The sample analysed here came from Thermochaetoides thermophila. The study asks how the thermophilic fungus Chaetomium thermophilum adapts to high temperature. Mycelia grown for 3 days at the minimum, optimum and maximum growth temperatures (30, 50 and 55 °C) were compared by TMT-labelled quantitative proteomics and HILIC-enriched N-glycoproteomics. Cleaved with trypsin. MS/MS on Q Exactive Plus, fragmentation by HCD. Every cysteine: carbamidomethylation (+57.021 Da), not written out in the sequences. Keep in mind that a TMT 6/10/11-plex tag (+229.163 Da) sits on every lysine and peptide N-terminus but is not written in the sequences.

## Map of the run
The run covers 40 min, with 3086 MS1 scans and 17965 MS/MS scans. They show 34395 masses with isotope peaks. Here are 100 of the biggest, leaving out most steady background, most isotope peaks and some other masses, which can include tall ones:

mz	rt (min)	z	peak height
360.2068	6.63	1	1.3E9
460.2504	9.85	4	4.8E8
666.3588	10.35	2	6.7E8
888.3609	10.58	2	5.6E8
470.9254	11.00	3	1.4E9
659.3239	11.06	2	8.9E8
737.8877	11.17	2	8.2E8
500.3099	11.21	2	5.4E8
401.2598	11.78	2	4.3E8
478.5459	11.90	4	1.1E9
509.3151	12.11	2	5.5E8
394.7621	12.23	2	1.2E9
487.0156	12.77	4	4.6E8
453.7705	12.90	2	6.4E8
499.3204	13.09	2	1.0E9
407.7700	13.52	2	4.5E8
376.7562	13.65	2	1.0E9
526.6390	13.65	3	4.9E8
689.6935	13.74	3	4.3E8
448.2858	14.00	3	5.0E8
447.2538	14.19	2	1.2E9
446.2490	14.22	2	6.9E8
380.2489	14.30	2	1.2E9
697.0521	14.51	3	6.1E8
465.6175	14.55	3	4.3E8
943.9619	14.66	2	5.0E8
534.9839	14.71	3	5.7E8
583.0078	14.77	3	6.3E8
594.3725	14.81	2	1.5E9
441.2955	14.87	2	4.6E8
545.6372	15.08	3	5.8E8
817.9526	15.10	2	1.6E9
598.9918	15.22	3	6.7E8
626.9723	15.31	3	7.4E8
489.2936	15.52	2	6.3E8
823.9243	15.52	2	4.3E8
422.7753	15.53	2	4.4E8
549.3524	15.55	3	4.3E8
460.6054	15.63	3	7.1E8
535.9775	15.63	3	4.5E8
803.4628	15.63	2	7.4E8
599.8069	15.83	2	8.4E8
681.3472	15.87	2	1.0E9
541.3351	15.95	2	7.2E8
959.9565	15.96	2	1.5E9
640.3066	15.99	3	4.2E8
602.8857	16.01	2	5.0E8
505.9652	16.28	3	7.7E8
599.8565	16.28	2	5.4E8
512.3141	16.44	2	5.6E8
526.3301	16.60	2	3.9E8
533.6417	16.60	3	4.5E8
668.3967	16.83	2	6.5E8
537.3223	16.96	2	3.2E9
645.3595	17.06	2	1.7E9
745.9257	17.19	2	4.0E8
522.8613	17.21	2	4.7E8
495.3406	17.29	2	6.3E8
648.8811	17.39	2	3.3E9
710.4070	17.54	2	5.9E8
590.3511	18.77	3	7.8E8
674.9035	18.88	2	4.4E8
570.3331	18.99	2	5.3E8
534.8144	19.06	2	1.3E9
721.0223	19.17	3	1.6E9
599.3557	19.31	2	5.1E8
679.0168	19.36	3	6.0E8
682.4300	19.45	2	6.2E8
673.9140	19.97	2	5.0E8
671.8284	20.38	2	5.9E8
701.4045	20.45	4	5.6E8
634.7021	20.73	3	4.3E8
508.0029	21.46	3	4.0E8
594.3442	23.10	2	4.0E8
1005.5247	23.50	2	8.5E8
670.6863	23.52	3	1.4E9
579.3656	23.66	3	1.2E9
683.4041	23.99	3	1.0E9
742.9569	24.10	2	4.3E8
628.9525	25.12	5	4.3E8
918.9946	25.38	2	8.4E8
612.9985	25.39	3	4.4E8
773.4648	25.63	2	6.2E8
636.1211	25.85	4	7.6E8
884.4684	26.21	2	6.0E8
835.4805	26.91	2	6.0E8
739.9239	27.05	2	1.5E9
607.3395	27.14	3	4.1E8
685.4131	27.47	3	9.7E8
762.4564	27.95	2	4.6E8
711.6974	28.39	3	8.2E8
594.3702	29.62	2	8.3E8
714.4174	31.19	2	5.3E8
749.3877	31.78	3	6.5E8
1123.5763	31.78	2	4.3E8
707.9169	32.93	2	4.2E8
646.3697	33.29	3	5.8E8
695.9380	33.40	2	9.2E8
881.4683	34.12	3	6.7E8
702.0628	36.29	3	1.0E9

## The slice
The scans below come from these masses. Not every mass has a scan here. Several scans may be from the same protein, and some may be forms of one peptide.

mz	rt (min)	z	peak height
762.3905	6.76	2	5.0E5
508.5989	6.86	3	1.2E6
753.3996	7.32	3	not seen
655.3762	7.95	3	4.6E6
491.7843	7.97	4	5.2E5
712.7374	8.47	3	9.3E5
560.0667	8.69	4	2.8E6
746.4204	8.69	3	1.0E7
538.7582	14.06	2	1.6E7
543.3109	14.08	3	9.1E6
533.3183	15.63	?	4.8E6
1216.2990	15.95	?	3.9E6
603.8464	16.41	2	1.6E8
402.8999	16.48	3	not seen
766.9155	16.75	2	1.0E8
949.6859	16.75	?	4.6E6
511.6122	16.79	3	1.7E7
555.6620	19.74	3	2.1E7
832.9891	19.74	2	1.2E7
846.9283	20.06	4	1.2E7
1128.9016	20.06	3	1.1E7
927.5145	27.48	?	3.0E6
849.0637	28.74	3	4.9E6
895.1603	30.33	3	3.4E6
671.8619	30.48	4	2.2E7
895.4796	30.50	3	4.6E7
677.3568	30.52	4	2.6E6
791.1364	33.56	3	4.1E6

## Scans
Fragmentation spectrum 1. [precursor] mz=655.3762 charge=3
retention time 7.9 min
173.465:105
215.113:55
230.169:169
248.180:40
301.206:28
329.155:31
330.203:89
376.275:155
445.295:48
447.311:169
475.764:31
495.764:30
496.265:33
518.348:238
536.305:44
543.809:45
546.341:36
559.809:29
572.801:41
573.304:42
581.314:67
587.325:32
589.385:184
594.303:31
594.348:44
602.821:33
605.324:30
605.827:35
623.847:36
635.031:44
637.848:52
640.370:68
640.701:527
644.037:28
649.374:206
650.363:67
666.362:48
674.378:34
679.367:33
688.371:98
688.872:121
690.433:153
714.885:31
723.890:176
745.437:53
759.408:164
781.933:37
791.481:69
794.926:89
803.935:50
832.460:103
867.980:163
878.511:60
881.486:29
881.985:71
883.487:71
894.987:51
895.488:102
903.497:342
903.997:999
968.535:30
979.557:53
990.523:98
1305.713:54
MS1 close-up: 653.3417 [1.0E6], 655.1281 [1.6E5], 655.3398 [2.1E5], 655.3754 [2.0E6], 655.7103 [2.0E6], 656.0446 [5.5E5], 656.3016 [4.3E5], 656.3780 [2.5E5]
Peak assignments:
230.17	intact tag
301.21	b1
330.20	b4(2+)
376.28	y1
447.31	y2
518.35	y3
543.81	b9(2+)
587.33	b10(2+)
589.39	y4
637.85	b11(2+)
649.37	parent-H2O(3+)
679.37	b12-H2O(2+)
688.37	b12(2+)
688.87	b12(2+) isotope
690.43	y5
714.89	b13-H2O(2+)
723.89	b13(2+)
759.41	b14(2+)
781.93	y14(2+)
791.48	y6
794.93	b15(2+)
832.46	y15(2+)
878.51	y7
968.54	b8-NH3
979.56	y8
1305.71	y12
Top hit: ATTRPGTATSTTAAAK (high, 99%)

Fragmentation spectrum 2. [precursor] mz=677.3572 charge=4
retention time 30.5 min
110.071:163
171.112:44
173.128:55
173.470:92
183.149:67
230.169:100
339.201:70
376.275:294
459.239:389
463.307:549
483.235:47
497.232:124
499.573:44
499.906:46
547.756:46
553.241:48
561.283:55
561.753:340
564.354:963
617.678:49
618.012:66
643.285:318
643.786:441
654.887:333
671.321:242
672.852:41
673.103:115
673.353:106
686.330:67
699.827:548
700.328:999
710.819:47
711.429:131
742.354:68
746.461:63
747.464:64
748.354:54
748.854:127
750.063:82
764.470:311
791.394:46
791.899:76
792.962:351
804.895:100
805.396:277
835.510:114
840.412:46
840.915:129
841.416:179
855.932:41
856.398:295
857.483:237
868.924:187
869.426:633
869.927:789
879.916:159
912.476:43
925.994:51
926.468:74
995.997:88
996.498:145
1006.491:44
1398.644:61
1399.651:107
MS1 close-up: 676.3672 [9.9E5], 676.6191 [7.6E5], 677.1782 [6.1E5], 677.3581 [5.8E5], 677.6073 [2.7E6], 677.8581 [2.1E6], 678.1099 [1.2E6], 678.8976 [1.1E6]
Peak assignments: no ion series assigned
Top hit: not identified

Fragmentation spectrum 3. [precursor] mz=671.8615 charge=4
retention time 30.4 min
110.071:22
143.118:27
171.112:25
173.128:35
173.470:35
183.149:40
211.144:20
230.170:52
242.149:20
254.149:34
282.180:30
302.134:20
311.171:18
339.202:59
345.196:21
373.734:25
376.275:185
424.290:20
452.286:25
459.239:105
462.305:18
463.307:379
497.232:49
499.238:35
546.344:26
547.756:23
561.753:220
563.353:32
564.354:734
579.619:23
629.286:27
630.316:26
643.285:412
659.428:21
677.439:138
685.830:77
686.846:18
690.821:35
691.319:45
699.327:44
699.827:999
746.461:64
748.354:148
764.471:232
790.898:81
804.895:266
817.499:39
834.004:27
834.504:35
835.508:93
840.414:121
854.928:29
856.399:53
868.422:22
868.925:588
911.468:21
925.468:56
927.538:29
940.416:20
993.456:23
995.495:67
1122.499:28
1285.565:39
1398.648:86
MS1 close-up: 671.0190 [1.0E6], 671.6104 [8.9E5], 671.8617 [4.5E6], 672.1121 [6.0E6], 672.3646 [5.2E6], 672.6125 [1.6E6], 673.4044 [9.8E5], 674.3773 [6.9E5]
Peak assignments:
110.07	H immonium
143.12	GL-CO internal
171.11	GL internal
183.15	LP-CO internal
211.14	LP internal
230.17	intact tag
242.15	IAG internal
282.18	PIA internal
339.20	PIAG internal
373.73	y5-H2O(2+)
376.28	y1
452.29	PIAGL internal
459.24	b2
463.31	y2
497.23	b7(2+)
546.34	y3-H2O
561.75	b8(2+)
564.35	y3
643.29	b9(2+)
659.43	y4-H2O
677.44	y4
690.82	b10-H2O(2+)
691.32	b10-NH3(2+)
699.83	b10(2+)
746.46	y5-H2O
748.35	b11(2+)
764.47	y5
804.90	b12(2+)
817.50	y6-H2O
835.51	y6
840.41	b13(2+)
856.40	b6
868.93	b14(2+)
925.47	b15(2+)
993.46	b7
995.50	b17-H2O(2+)
1122.50	b8
1285.57	b9
1398.65	b10
Top hit: NDPDANHEYLPIAGLASLTSK (high, 98%)

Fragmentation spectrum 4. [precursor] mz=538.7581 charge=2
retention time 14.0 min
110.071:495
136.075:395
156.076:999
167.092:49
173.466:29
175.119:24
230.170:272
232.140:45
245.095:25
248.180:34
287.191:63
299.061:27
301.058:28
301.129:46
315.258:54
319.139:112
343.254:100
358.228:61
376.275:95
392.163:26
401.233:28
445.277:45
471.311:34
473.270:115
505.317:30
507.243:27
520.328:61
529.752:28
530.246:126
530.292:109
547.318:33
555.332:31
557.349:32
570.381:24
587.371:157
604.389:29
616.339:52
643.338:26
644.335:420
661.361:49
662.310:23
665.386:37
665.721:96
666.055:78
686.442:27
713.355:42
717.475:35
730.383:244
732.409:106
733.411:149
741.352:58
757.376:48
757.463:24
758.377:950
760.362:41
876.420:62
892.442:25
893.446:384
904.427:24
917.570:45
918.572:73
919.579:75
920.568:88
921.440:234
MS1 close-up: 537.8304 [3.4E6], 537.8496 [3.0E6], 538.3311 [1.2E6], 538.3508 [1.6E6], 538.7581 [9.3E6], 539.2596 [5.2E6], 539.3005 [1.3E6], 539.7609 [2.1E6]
Peak assignments:
110.07	H immonium
136.08	Y immonium
156.08	y1
230.17	intact tag
287.19	b1
301.13	y2-H2O
319.14	y2
445.28	a2
473.27	b2
529.75	parent-H2O(2+)
530.25	parent-NH3(2+)
530.29	b3
616.34	a4
644.34	b4
730.38	a5
741.35	b5-NH3
758.38	b5
893.45	a6
921.44	b6
Top hit: GWGNNYH (high, 99%)

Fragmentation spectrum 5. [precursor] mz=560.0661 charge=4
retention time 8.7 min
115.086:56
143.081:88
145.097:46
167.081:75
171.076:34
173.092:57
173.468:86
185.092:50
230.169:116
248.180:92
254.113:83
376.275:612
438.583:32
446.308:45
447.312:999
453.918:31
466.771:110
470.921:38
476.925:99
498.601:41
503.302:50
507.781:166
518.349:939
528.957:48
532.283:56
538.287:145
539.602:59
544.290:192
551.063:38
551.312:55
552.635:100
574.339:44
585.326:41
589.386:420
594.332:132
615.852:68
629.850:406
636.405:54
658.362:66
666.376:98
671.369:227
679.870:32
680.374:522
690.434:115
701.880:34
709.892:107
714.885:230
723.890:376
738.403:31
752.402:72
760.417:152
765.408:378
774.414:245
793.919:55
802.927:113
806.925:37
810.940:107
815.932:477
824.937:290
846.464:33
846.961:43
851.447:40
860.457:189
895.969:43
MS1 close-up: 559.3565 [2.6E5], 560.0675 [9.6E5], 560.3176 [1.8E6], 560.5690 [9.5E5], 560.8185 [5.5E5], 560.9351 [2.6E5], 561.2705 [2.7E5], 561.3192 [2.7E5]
Against scan 1, the neutral mass is about 273.13 Da heavier. Shared peaks include that scan's y1, y2, y3, y4 and y5. Shifted by that mass, divided by the ion's charge: that scan's b1 to 574.34 (b4 here), b4(2+) to 466.77 (b7(2+) here), b9(2+) to 680.37 (b12(2+) here), b10(2+) to 723.89 (b13(2+) here), b11(2+) to 774.41 (b14(2+) here).
Peak assignments:
115.09	AA-CO internal
143.08	AA internal
145.10	TA-CO internal
173.09	TA internal
230.17	intact tag
376.28	y1
447.31	y2
466.77	b7(2+)
503.30	b3
518.35	y3
574.34	b4
585.33	b10-H2O(2+)
589.39	y4
594.33	b10(2+)
629.85	b11(2+)
671.37	b12-H2O(2+)
680.37	b12(2+)
690.43	y5
714.89	b13-H2O(2+)
723.89	b13(2+)
765.41	b14-H2O(2+)
774.41	b14(2+)
815.93	b15-H2O(2+)
824.94	b15(2+)
851.45	b16-H2O(2+)
860.46	b16(2+)
895.97	b17(2+)
Top hit: TTAATTRPGTATSTTAAAK (high, 99%)

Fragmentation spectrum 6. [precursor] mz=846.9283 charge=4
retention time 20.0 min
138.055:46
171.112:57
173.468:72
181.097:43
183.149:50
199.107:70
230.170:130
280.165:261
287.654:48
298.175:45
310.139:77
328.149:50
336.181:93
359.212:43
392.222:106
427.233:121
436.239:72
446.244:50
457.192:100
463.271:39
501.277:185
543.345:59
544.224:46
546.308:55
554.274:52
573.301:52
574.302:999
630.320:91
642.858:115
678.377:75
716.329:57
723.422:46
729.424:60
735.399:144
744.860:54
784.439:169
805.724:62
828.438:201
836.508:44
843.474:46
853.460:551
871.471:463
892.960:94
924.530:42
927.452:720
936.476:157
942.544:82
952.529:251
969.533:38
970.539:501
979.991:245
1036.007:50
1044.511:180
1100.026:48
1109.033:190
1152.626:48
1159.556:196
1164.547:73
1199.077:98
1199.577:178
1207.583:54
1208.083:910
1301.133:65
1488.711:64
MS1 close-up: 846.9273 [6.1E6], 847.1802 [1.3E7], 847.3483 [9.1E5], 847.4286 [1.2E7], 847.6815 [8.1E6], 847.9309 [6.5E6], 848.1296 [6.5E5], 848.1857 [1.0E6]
Peak assignments:
171.11	PT-CO internal
181.10	PT-H2O internal
199.11	PT internal
230.17	intact tag
280.17	PLS-H2O internal
298.18	PLS internal
310.14	PTE-H2O internal
328.15	PTE internal
359.21	b1
446.24	b2
457.19	PTEE internal
501.28	y5
543.35	NAK internal
544.22	PTEES internal
546.31	a3
574.30	b3
630.32	y6
642.86	y10(2+)
678.38	y11(2+)
729.42	WNAK internal
735.40	y12(2+)
784.44	b5
805.72	y20(3+)
828.44	y13(2+)
843.47	a6
853.46	b6-H2O
871.47	b6
892.96	y14(2+)
927.45	y9
936.48	y15(2+)
942.54	a7
952.53	b7-H2O
970.54	b7
979.99	y16(2+)
1036.01	y17-NH3(2+)
1044.51	y17(2+)
1100.03	y18-H2O(2+)
1109.03	y18(2+)
1159.56	y19(2+)
1199.08	y20-H2O(2+)
1199.58	y20-NH3(2+)
1208.08	y20(2+)
1301.13	y22(2+)
Top hit: ESQPLSVPTEESSEWNAKPAEEPAASR (high, 99%)

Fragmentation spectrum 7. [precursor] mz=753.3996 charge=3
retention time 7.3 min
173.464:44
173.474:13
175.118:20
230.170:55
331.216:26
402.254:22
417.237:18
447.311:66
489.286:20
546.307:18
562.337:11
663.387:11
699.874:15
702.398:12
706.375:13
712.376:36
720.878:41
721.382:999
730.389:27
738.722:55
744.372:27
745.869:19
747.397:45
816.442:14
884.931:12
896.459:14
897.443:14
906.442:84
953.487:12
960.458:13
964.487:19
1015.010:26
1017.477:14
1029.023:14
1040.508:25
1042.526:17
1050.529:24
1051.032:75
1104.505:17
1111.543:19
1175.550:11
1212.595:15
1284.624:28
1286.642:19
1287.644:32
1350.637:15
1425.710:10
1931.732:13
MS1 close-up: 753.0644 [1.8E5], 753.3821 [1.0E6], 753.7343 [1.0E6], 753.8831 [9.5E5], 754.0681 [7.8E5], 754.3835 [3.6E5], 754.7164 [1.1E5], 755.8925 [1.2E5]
Peak assignments:
230.17	intact tag
331.22	b1
417.24	b6(2+)
447.31	y2
562.34	y3
663.39	y4
747.40	parent-H2O(3+)
816.44	b6-NH3
897.44	b16-H2O(2+)
906.44	b16(2+)
964.49	y17(2+)
1425.71	y12
Top hit: TTASSRPSTTSSTTTDAK (fairly high, 90%)

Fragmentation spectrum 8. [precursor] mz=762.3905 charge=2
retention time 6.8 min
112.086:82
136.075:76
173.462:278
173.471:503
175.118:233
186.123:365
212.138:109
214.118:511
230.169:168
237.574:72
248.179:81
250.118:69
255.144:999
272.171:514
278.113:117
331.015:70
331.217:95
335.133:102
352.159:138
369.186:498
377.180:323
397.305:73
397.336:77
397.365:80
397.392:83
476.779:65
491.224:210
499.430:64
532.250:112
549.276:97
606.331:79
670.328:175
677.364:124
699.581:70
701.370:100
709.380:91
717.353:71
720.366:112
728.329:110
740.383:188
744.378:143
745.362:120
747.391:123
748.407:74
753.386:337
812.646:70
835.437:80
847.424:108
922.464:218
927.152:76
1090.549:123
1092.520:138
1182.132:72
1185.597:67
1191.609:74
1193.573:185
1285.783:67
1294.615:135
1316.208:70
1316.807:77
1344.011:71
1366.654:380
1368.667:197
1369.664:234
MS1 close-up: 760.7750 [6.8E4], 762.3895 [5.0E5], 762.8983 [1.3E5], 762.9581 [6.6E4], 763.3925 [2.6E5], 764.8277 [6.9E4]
Peak assignments:
112.09	R-NH3 immonium
175.12	y1
230.17	intact tag
331.22	b1
606.33	b4
677.36	b5
748.41	b6
753.39	parent-H2O(2+)
835.44	b7
847.42	y9
922.46	b8
1090.55	b10
1092.52	y12
1191.61	b11
1193.57	y13
Top hit: TTSSAASSPATASR (fairly high, 90%)

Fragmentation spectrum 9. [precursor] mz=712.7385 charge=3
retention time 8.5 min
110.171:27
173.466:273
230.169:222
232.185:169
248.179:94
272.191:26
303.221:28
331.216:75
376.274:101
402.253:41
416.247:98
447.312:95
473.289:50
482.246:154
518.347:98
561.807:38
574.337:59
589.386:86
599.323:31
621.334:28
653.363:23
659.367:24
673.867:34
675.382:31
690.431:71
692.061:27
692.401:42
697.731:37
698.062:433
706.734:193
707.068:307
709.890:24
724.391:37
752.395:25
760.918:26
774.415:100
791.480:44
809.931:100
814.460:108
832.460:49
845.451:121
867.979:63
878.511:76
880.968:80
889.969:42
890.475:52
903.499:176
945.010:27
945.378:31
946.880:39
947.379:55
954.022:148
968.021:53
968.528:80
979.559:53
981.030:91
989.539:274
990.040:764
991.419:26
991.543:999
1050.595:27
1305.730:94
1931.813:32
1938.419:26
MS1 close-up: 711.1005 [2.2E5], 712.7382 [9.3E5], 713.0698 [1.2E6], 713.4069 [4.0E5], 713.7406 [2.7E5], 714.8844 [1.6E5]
Against scan 5, the neutral mass is about 101.04 Da lighter. The peaks in common include that scan's y1, y2, y3, y4 and y5. Moved by the same mass, divided by the ion's charge: that scan's b3 to 402.25 (b2 here), b4 to 473.29 (b3 here), b7(2+) to 416.25 (b6(2+) here), b15(2+) to 774.42 (b14(2+) here), b16(2+) to 809.93 (b15(2+) here).
Peak assignments:
230.17	intact tag
303.22	a1
331.22	b1
376.27	y1
402.25	b2
416.25	b6(2+)
447.31	y2
473.29	b3
518.35	y3
574.34	b4
589.39	y4
621.33	b11-NH3(2+)
653.36	y12(2+)
675.38	b5
690.43	y5
706.73	parent-H2O(3+)
707.07	parent-NH3(3+)
774.42	b14(2+)
791.48	y6
809.93	b15(2+)
814.46	b6-NH3
832.46	y15(2+)
845.45	b16(2+)
867.98	y16(2+)
878.51	y7
880.97	b17(2+)
903.50	y17(2+)
968.53	b8-NH3
979.56	y8
1050.60	y9
1305.73	y12
Top hit: TAATTRPGTATSTTAAAK (high, 99%)

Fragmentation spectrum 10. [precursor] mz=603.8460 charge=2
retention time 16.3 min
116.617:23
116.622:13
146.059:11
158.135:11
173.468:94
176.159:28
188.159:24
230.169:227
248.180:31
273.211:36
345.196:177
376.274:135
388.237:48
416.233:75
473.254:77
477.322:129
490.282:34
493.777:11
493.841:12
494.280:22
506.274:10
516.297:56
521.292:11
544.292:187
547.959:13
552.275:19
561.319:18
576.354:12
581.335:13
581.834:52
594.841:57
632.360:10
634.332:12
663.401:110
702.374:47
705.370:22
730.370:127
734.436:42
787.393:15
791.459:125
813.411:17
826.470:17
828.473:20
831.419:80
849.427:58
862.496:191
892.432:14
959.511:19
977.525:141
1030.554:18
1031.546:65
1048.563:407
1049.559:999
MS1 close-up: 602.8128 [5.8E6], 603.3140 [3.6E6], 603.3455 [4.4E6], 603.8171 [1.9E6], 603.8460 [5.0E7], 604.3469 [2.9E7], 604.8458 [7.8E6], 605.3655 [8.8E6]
Peak assignments:
230.17	intact tag
345.20	b1
376.27	y1
388.24	a2
416.23	b2
473.25	b3
477.32	y2
516.30	a4
544.29	b4
594.84	parent-H2O(2+)
663.40	y3
702.37	a5
730.37	b5
734.44	y4
791.46	y5
813.41	b6-H2O
831.42	b6
862.50	y6
Top hit: DAGAWTK (high, 99%)

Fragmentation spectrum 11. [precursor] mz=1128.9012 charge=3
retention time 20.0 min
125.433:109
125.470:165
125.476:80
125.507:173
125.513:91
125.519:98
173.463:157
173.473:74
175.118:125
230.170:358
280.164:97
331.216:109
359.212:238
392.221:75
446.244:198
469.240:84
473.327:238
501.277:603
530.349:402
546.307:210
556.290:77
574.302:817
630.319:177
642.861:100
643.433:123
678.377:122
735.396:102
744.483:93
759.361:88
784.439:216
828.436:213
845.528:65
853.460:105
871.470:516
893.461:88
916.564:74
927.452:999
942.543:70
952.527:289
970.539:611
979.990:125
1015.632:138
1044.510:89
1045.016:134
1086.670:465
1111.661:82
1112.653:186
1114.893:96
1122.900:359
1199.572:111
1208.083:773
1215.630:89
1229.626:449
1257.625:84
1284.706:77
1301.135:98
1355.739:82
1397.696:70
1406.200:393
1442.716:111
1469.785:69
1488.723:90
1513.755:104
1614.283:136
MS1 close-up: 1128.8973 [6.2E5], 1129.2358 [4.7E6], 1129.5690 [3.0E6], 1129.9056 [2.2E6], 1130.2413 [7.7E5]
The same neutral mass as scan 6, in a different charge state and at about the same time. Recurring here: that scan's y10(2+), y11(2+), y12(2+), y13(2+), y16(2+), y17(2+), y20(2+) and y22(2+).
Peak assignments:
175.12	y1
230.17	intact tag
331.22	a1
359.21	b1
446.24	b2
501.28	y5
546.31	a3
556.29	b3-H2O
574.30	b3
630.32	y6
642.86	y10(2+)
678.38	y11(2+)
735.40	y12(2+)
759.36	y7
784.44	b5
828.44	y13(2+)
853.46	b6-H2O
871.47	b6
927.45	y9
942.54	a7
952.53	b7-H2O
970.54	b7
979.99	y16(2+)
1044.51	y17(2+)
1045.02	y17(2+) isotope
1122.90	parent-H2O(3+)
1199.57	y20-NH3(2+)
1208.08	y20(2+)
1229.63	b18(2+)
1257.63	y21(2+)
1284.71	y10
1301.14	y22(2+)
1355.74	y11
1397.70	y24-NH3(2+)
1406.20	y24(2+)
1442.72	b22(2+)
1469.79	y12
1513.76	b12
Top hit: ESQPLSVPTEESSEWNAKPAEEPAASR (high, 99%)

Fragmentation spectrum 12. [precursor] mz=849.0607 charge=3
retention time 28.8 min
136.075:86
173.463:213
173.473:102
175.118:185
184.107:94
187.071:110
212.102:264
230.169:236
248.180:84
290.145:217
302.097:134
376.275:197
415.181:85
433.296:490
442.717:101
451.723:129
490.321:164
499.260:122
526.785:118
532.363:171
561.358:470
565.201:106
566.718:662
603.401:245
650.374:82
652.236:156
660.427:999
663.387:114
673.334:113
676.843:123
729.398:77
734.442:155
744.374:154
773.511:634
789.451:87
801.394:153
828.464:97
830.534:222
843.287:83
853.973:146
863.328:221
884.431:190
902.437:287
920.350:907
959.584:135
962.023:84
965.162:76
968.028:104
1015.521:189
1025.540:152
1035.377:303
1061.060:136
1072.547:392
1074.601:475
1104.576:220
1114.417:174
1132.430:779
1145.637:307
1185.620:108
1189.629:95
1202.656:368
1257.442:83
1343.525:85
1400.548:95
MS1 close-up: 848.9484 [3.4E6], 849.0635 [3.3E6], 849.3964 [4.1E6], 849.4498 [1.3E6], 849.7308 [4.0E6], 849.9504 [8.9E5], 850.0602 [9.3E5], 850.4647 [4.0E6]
Peak assignments:
175.12	y1
184.11	PN-CO internal
187.07	GE internal
212.10	PN internal
230.17	intact tag
290.15	y2
302.10	GED internal
415.18	IGED internal
490.32	b2
561.36	b3
565.20	y4
566.72	y10(2+)
652.24	y5
660.43	b4
773.51	b5
830.53	b6
863.33	y7
920.35	y8
1035.38	y9
1074.60	b8
1114.42	y10-H2O
1132.43	y10
1145.64	b9
1202.66	b10
1343.53	y12
1400.55	y13
Top hit: FLAVIGEDAGPNPN[+0.9840]GPNSCDDR (high, 99%)

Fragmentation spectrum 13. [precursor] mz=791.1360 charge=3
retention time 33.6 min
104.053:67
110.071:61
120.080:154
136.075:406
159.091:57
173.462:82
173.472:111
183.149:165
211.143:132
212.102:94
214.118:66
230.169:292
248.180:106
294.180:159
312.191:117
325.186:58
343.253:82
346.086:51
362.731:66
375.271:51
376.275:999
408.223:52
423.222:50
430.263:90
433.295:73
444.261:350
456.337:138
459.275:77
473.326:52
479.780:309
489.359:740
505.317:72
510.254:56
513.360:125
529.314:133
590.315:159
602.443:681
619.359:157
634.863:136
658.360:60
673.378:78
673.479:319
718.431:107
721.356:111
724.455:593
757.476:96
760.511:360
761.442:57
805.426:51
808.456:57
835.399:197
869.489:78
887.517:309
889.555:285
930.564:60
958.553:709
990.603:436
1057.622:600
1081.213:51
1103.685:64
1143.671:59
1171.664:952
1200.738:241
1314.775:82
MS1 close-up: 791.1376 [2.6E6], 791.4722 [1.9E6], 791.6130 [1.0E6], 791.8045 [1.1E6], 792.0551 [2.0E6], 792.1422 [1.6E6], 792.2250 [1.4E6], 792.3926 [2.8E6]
Peak assignments:
136.08	Y immonium
183.15	PL-CO internal
211.14	PL internal
212.10	PN internal
214.12	VN internal
230.17	intact tag
294.18	PLT-H2O internal
312.19	PLT internal
325.19	NPL internal
343.25	b1
376.28	y1
456.34	b2
489.36	y2
513.36	b3
602.44	y3
673.48	y4
724.46	b5
760.51	y5
887.52	b6
889.56	y6
930.56	a7
958.55	b7
990.60	y7
1057.62	b8
1103.69	y8
1143.67	a9
1171.66	b9
1200.74	y9
1314.78	y10
Top hit: LLGPNYAVNPLTESALLK (high, 99%)

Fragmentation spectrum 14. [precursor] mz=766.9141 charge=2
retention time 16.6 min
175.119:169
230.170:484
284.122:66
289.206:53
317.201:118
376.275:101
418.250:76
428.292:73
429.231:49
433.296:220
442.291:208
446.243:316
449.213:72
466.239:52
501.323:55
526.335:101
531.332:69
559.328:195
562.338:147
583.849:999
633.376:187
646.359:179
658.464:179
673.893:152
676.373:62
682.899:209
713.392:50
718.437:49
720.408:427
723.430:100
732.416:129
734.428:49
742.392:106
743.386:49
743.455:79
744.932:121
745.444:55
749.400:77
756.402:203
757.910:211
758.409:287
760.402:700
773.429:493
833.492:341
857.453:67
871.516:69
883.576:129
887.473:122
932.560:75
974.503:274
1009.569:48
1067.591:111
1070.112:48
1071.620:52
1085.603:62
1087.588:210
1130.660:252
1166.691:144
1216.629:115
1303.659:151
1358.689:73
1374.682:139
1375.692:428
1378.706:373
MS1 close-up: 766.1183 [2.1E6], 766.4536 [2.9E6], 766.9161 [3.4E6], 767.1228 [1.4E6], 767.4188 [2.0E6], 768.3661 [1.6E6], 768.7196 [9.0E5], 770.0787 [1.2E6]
Peak assignments:
175.12	y1
230.17	intact tag
289.21	a1
317.20	b1
418.25	a2
446.24	b2
449.21	y4-NH3
466.24	y4
531.33	a3
559.33	b3
646.36	b4
676.37	y6
742.39	b5-H2O
756.40	y7-NH3
757.91	parent-H2O(2+)
758.41	parent-NH3(2+)
760.40	b5
773.43	y7
857.45	b6
887.47	y8
974.50	y9
1067.59	b8
1087.59	y10
1216.63	y11
Top hit: SEISNPPIYGAR (high, 99%)
Likely co-fragmented peptide: AKPQPADPTVLSAEGK, 3+, precursor 766.12. Ions: y1 376.28, y2 433.30, y3 562.34, y4 633.38, b2 658.46, y5 720.41, y6 833.49, b4 883.58, y7 932.56, y9 1130.66, b7 1166.69

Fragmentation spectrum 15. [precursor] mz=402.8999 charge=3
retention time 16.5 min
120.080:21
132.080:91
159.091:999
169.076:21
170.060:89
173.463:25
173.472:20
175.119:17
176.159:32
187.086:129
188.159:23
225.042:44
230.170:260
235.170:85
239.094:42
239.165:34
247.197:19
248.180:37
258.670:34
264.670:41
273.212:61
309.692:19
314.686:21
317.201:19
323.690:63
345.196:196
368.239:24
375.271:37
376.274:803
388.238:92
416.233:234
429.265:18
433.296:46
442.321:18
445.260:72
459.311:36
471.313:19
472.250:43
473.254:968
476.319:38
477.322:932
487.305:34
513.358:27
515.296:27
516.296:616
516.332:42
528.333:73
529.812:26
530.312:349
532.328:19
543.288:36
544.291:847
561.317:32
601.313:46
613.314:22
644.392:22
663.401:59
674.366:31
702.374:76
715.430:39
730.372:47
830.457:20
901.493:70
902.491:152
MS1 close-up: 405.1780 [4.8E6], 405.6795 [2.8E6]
Same neutral mass as scan 10, in a different charge state and at about the same time. Shared peaks include that scan's b1, b2, b3, b4, b5, y1, y2 and y3.
Peak assignments:
159.09	W immonium
230.17	intact tag
239.17	y2(2+)
317.20	a1
323.69	y3-NH3(2+)
345.20	b1
376.27	y1
388.24	a2
416.23	b2
445.26	a3
459.31	y2-H2O
473.25	b3
477.32	y2
516.30	a4
544.29	b4
663.40	y3
702.37	a5
730.37	b5
Top hit: DAGAWTK (high, 98%)

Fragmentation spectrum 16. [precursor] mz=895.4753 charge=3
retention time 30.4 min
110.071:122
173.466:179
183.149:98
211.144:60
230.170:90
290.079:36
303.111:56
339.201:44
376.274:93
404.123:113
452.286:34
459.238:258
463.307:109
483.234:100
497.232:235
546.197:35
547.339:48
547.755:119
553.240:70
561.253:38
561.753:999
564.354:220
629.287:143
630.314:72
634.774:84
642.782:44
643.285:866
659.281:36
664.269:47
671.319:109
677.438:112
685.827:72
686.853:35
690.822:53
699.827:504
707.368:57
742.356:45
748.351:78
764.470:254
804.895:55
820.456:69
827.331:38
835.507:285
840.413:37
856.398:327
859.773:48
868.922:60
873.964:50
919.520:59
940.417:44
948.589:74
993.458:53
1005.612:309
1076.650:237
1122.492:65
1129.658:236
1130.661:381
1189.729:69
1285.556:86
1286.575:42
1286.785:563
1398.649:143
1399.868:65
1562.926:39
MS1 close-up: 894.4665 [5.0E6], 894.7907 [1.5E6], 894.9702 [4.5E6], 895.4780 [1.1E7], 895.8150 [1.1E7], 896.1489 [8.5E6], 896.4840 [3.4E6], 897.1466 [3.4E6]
Same neutral mass as scan 3, at another charge and at about the same time. Shared peaks include scan 3's b13(2+), b14(2+), y1, y2, y3, y4, y5 and y6.
Peak assignments:
110.07	H immonium
183.15	LP-CO internal
211.14	LP internal
230.17	intact tag
339.20	PIAG internal
376.27	y1
452.29	PIAGL internal
459.24	b2
463.31	y2
497.23	b7(2+)
553.24	b8-NH3(2+)
561.75	b8(2+)
564.35	y3
634.77	b9-NH3(2+)
643.29	b9(2+)
664.27	PDANHE internal
671.32	b4
677.44	y4
690.82	b10-H2O(2+)
699.83	b10(2+)
742.36	b5
748.35	b11(2+)
764.47	y5
804.90	b12(2+)
835.51	y6
840.41	b13(2+)
856.40	b6
868.92	b14(2+)
948.59	y7
993.46	b7
1005.61	y8
1076.65	y9
1122.49	b8
1189.73	y10
1285.56	b9
1286.79	y11
1398.65	b10
1399.87	y12
1562.93	y13
Top hit: NDPDANHEYLPIAGLASLTSK (high, 99%)

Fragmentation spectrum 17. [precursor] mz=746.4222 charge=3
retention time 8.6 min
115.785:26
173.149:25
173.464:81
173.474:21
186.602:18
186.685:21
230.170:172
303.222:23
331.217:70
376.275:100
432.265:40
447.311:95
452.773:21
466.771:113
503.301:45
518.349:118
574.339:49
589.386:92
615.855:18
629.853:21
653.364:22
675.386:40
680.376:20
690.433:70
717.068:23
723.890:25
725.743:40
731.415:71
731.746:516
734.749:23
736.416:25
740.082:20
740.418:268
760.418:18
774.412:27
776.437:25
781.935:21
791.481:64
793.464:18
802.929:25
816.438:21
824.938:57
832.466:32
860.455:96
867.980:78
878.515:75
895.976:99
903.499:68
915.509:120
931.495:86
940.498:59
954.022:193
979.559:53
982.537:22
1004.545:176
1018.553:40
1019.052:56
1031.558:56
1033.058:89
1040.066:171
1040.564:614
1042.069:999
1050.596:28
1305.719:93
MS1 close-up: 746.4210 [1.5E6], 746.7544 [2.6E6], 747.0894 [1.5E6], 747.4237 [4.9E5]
Same neutral mass as scan 5, in a different charge state and at about the same time. Recurring here: scan 5's b15(2+), b16(2+), b17(2+), y1, y2, y3, y4 and y5.
Peak assignments:
230.17	intact tag
303.22	a1
331.22	b1
376.28	y1
432.27	b2
447.31	y2
466.77	b7(2+)
503.30	b3
518.35	y3
574.34	b4
589.39	y4
629.85	b11(2+)
653.36	y12(2+)
675.39	b5
680.38	b12(2+)
690.43	y5
723.89	b13(2+)
731.42	y13(2+)
740.42	parent-H2O(3+)
774.41	b14(2+)
776.44	b6
781.94	y14(2+)
791.48	y6
824.94	b15(2+)
832.47	y15(2+)
860.46	b16(2+)
867.98	y16(2+)
878.52	y7
895.98	b17(2+)
903.50	y17(2+)
915.51	b7-NH3
931.50	b18(2+)
954.02	y18(2+)
979.56	y8
1050.60	y9
1305.72	y12
Top hit: TTAATTRPGTATSTTAAAK (high, 99%)

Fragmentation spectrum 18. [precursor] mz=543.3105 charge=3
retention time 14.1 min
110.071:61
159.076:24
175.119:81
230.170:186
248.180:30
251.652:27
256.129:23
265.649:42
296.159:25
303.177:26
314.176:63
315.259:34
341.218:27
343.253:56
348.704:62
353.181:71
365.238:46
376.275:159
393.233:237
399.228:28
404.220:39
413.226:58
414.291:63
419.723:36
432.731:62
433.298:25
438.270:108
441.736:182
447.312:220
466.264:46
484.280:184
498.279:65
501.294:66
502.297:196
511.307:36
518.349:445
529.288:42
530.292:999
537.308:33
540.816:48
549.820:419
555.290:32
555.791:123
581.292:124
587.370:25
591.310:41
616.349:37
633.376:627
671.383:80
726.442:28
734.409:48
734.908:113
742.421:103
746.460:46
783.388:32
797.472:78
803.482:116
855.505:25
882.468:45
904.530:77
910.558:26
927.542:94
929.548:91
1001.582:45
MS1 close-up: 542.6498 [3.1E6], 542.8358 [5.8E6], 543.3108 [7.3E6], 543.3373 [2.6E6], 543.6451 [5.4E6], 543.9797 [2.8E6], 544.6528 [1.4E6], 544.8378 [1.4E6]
Peak assignments:
110.07	H immonium
159.08	TG internal
230.17	intact tag
256.13	PTG internal
265.65	b2(2+)
296.16	PPT internal
314.18	b3(2+)
353.18	PPTG internal
365.24	a1
376.28	y1
393.23	b1
404.22	b5-H2O(2+)
413.23	b5(2+)
432.73	b6-H2O(2+)
441.74	b6(2+)
447.31	y2
466.26	PPTGI internal
498.28	b7(2+)
501.29	y8(2+)
502.30	a2
518.35	y3
530.29	b2
537.31	parent-H2O(3+)
540.82	y9-H2O(2+)
549.82	y9(2+)
555.79	b8(2+)
581.29	PPTGIN[+0.9840] internal
591.31	b9(2+)
616.35	y4-NH3
633.38	y4
746.46	y5
803.48	y6
882.47	b6
904.53	y7
1001.58	y8
Top hit: YHPPTGIN[+0.9840]AAK (high, 99%)

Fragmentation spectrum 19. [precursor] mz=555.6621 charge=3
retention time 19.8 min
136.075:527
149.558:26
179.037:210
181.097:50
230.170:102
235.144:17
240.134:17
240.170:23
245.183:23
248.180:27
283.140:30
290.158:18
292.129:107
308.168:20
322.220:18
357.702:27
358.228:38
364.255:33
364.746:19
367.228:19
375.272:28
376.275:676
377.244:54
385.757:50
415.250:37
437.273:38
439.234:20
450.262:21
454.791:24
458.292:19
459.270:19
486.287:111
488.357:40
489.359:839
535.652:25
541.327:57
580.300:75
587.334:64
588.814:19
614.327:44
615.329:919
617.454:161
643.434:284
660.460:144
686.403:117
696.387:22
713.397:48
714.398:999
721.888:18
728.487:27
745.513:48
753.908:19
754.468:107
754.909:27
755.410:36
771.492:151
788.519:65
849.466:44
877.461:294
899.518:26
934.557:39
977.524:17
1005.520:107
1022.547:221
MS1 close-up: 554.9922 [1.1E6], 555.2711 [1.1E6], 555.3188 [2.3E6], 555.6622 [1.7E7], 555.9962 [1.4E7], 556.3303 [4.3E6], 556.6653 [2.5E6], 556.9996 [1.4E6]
Peak assignments:
230.17	intact tag
245.18	y2(2+)
376.28	y1
486.29	y7-NH3(2+)
489.36	y2
849.47	a6
877.46	b6
Top hit: FTAQAELDALK (fairly high, 90%)

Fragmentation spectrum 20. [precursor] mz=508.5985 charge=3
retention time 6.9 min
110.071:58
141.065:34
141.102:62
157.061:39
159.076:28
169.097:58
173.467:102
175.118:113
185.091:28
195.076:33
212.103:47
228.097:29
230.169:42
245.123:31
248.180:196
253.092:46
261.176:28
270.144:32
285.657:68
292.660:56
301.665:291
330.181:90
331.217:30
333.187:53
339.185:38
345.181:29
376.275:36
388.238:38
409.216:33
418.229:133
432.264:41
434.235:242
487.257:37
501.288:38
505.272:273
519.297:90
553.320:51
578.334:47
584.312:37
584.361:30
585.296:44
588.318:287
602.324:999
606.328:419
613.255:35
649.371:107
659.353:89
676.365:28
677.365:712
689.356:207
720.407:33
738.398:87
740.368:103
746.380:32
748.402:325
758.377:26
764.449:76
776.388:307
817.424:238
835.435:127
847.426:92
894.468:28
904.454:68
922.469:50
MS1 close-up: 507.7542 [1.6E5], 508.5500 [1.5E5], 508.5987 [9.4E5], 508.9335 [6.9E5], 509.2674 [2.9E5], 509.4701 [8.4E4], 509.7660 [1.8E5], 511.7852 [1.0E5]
Same neutral mass as scan 8, in a different charge state and at about the same time. Shared peaks include that scan's b1, b4, b5, b6, b7, b8, y1 and y9.
Peak assignments:
141.07	SA-H2O internal
141.10	PA-CO internal
159.08	SA internal
169.10	PA internal
175.12	y1
185.09	SP internal
230.17	intact tag
245.12	y2-NH3
270.14	PAT internal
292.66	y6-H2O(2+)
301.67	y6(2+)
331.22	b1
333.19	y3
345.18	y7(2+)
432.26	b2
434.24	y4
487.26	y5-H2O
501.29	b3-H2O
505.27	y5
519.30	b3
578.33	a4
584.31	y6-H2O
585.30	y6-NH3
588.32	b4-H2O
602.32	y6
606.33	b4
649.37	a5
659.35	b5-H2O
677.37	b5
689.36	y7
720.41	a6
748.40	b6
758.38	y8-H2O
776.39	y8
817.42	b7-H2O
835.44	b7
847.43	y9
894.47	a8
904.45	b8-H2O
922.47	b8
Top hit: TTSSAASSPATASR (high, 99%)

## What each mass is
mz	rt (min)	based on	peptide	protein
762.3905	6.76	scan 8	TTSSAASSPATASR	Uncharacterized protein (G0SAQ6)
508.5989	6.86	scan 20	TTSSAASSPATASR	Uncharacterized protein (G0SAQ6)
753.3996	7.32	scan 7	TTASSRPSTTSSTTTDAK	Uncharacterized protein (G0SAQ6)
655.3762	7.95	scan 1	ATTRPGTATSTTAAAK	Uncharacterized protein (G0SAQ6)
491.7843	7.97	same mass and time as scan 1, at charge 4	ATTRPGTATSTTAAAK	Uncharacterized protein (G0SAQ6)
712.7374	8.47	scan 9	TAATTRPGTATSTTAAAK	Uncharacterized protein (G0SAQ6)
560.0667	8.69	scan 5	TTAATTRPGTATSTTAAAK	Uncharacterized protein (G0SAQ6)
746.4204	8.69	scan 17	TTAATTRPGTATSTTAAAK	Uncharacterized protein (G0SAQ6)
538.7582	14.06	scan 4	GWGNNYH	RNA polymerase II degradation factor 1 (G0S6P4)
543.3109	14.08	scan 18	YHPPTGIN[+0.9840]AAK	Putative chaperone binding protein (G0S8W2)
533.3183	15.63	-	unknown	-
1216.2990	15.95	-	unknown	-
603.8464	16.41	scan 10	DAGAWTK	Putative chaperone binding protein (G0S8W2)
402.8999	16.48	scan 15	DAGAWTK	Putative chaperone binding protein (G0S8W2)
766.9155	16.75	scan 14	SEISNPPIYGAR	Aspartate aminotransferase (G0S4M3)
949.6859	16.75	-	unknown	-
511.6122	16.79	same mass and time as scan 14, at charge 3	SEISNPPIYGAR	Aspartate aminotransferase (G0S4M3)
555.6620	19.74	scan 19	FTAQAELDALK	Uncharacterized protein (G0SAQ6)
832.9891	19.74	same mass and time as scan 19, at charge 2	FTAQAELDALK	Uncharacterized protein (G0SAQ6)
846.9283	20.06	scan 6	ESQPLSVPTEESSEWNAKPAEEPAASR	RNA polymerase II degradation factor 1 (G0S6P4)
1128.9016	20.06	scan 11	ESQPLSVPTEESSEWNAKPAEEPAASR	RNA polymerase II degradation factor 1 (G0S6P4)
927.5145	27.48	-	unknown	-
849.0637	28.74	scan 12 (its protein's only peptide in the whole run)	FLAVIGEDAGPNPN[+0.9840]GPNSCDDR	Beta-glucosidase cel3A (G0S404) (rests on one peptide)
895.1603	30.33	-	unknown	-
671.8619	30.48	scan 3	NDPDANHEYLPIAGLASLTSK	Aspartate aminotransferase (G0S4M3)
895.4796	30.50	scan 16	NDPDANHEYLPIAGLASLTSK	Aspartate aminotransferase (G0S4M3)
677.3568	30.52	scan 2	unknown	-
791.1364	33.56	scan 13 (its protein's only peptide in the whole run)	LLGPNYAVNPLTESALLK	BPL/LPL catalytic domain-containing protein (G0S959) (rests on one peptide)

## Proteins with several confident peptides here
- Scans 1, 5, 7, 8, 9, 17, 19 and 20: 6 peptides of Uncharacterized protein (CTHT_0043130, G0SAQ6, Chaetomium thermophilum). These scans cover residues 190-208, 293-324 and 1052-1062 of its 1294 residues.
- Scans 3, 14 and 16: 2 peptides of Aspartate aminotransferase (CTHT_0031520, G0S4M3, Chaetomium thermophilum). These scans cover residues 99-119 and 332-343 of its 450 residues.
- Scans 4, 6 and 11: 2 peptides of RNA polymerase II degradation factor 1 (CTHT_0035110, G0S6P4, Chaetomium thermophilum). These scans cover residues 179-205 and 949-955 of its 955 residues.
- Scans 10, 15 and 18: 2 peptides of Putative chaperone binding protein (CTHT_0043630, G0S8W2, Chaetomium thermophilum). These scans cover residues 15-21 and 165-175 of its 654 residues.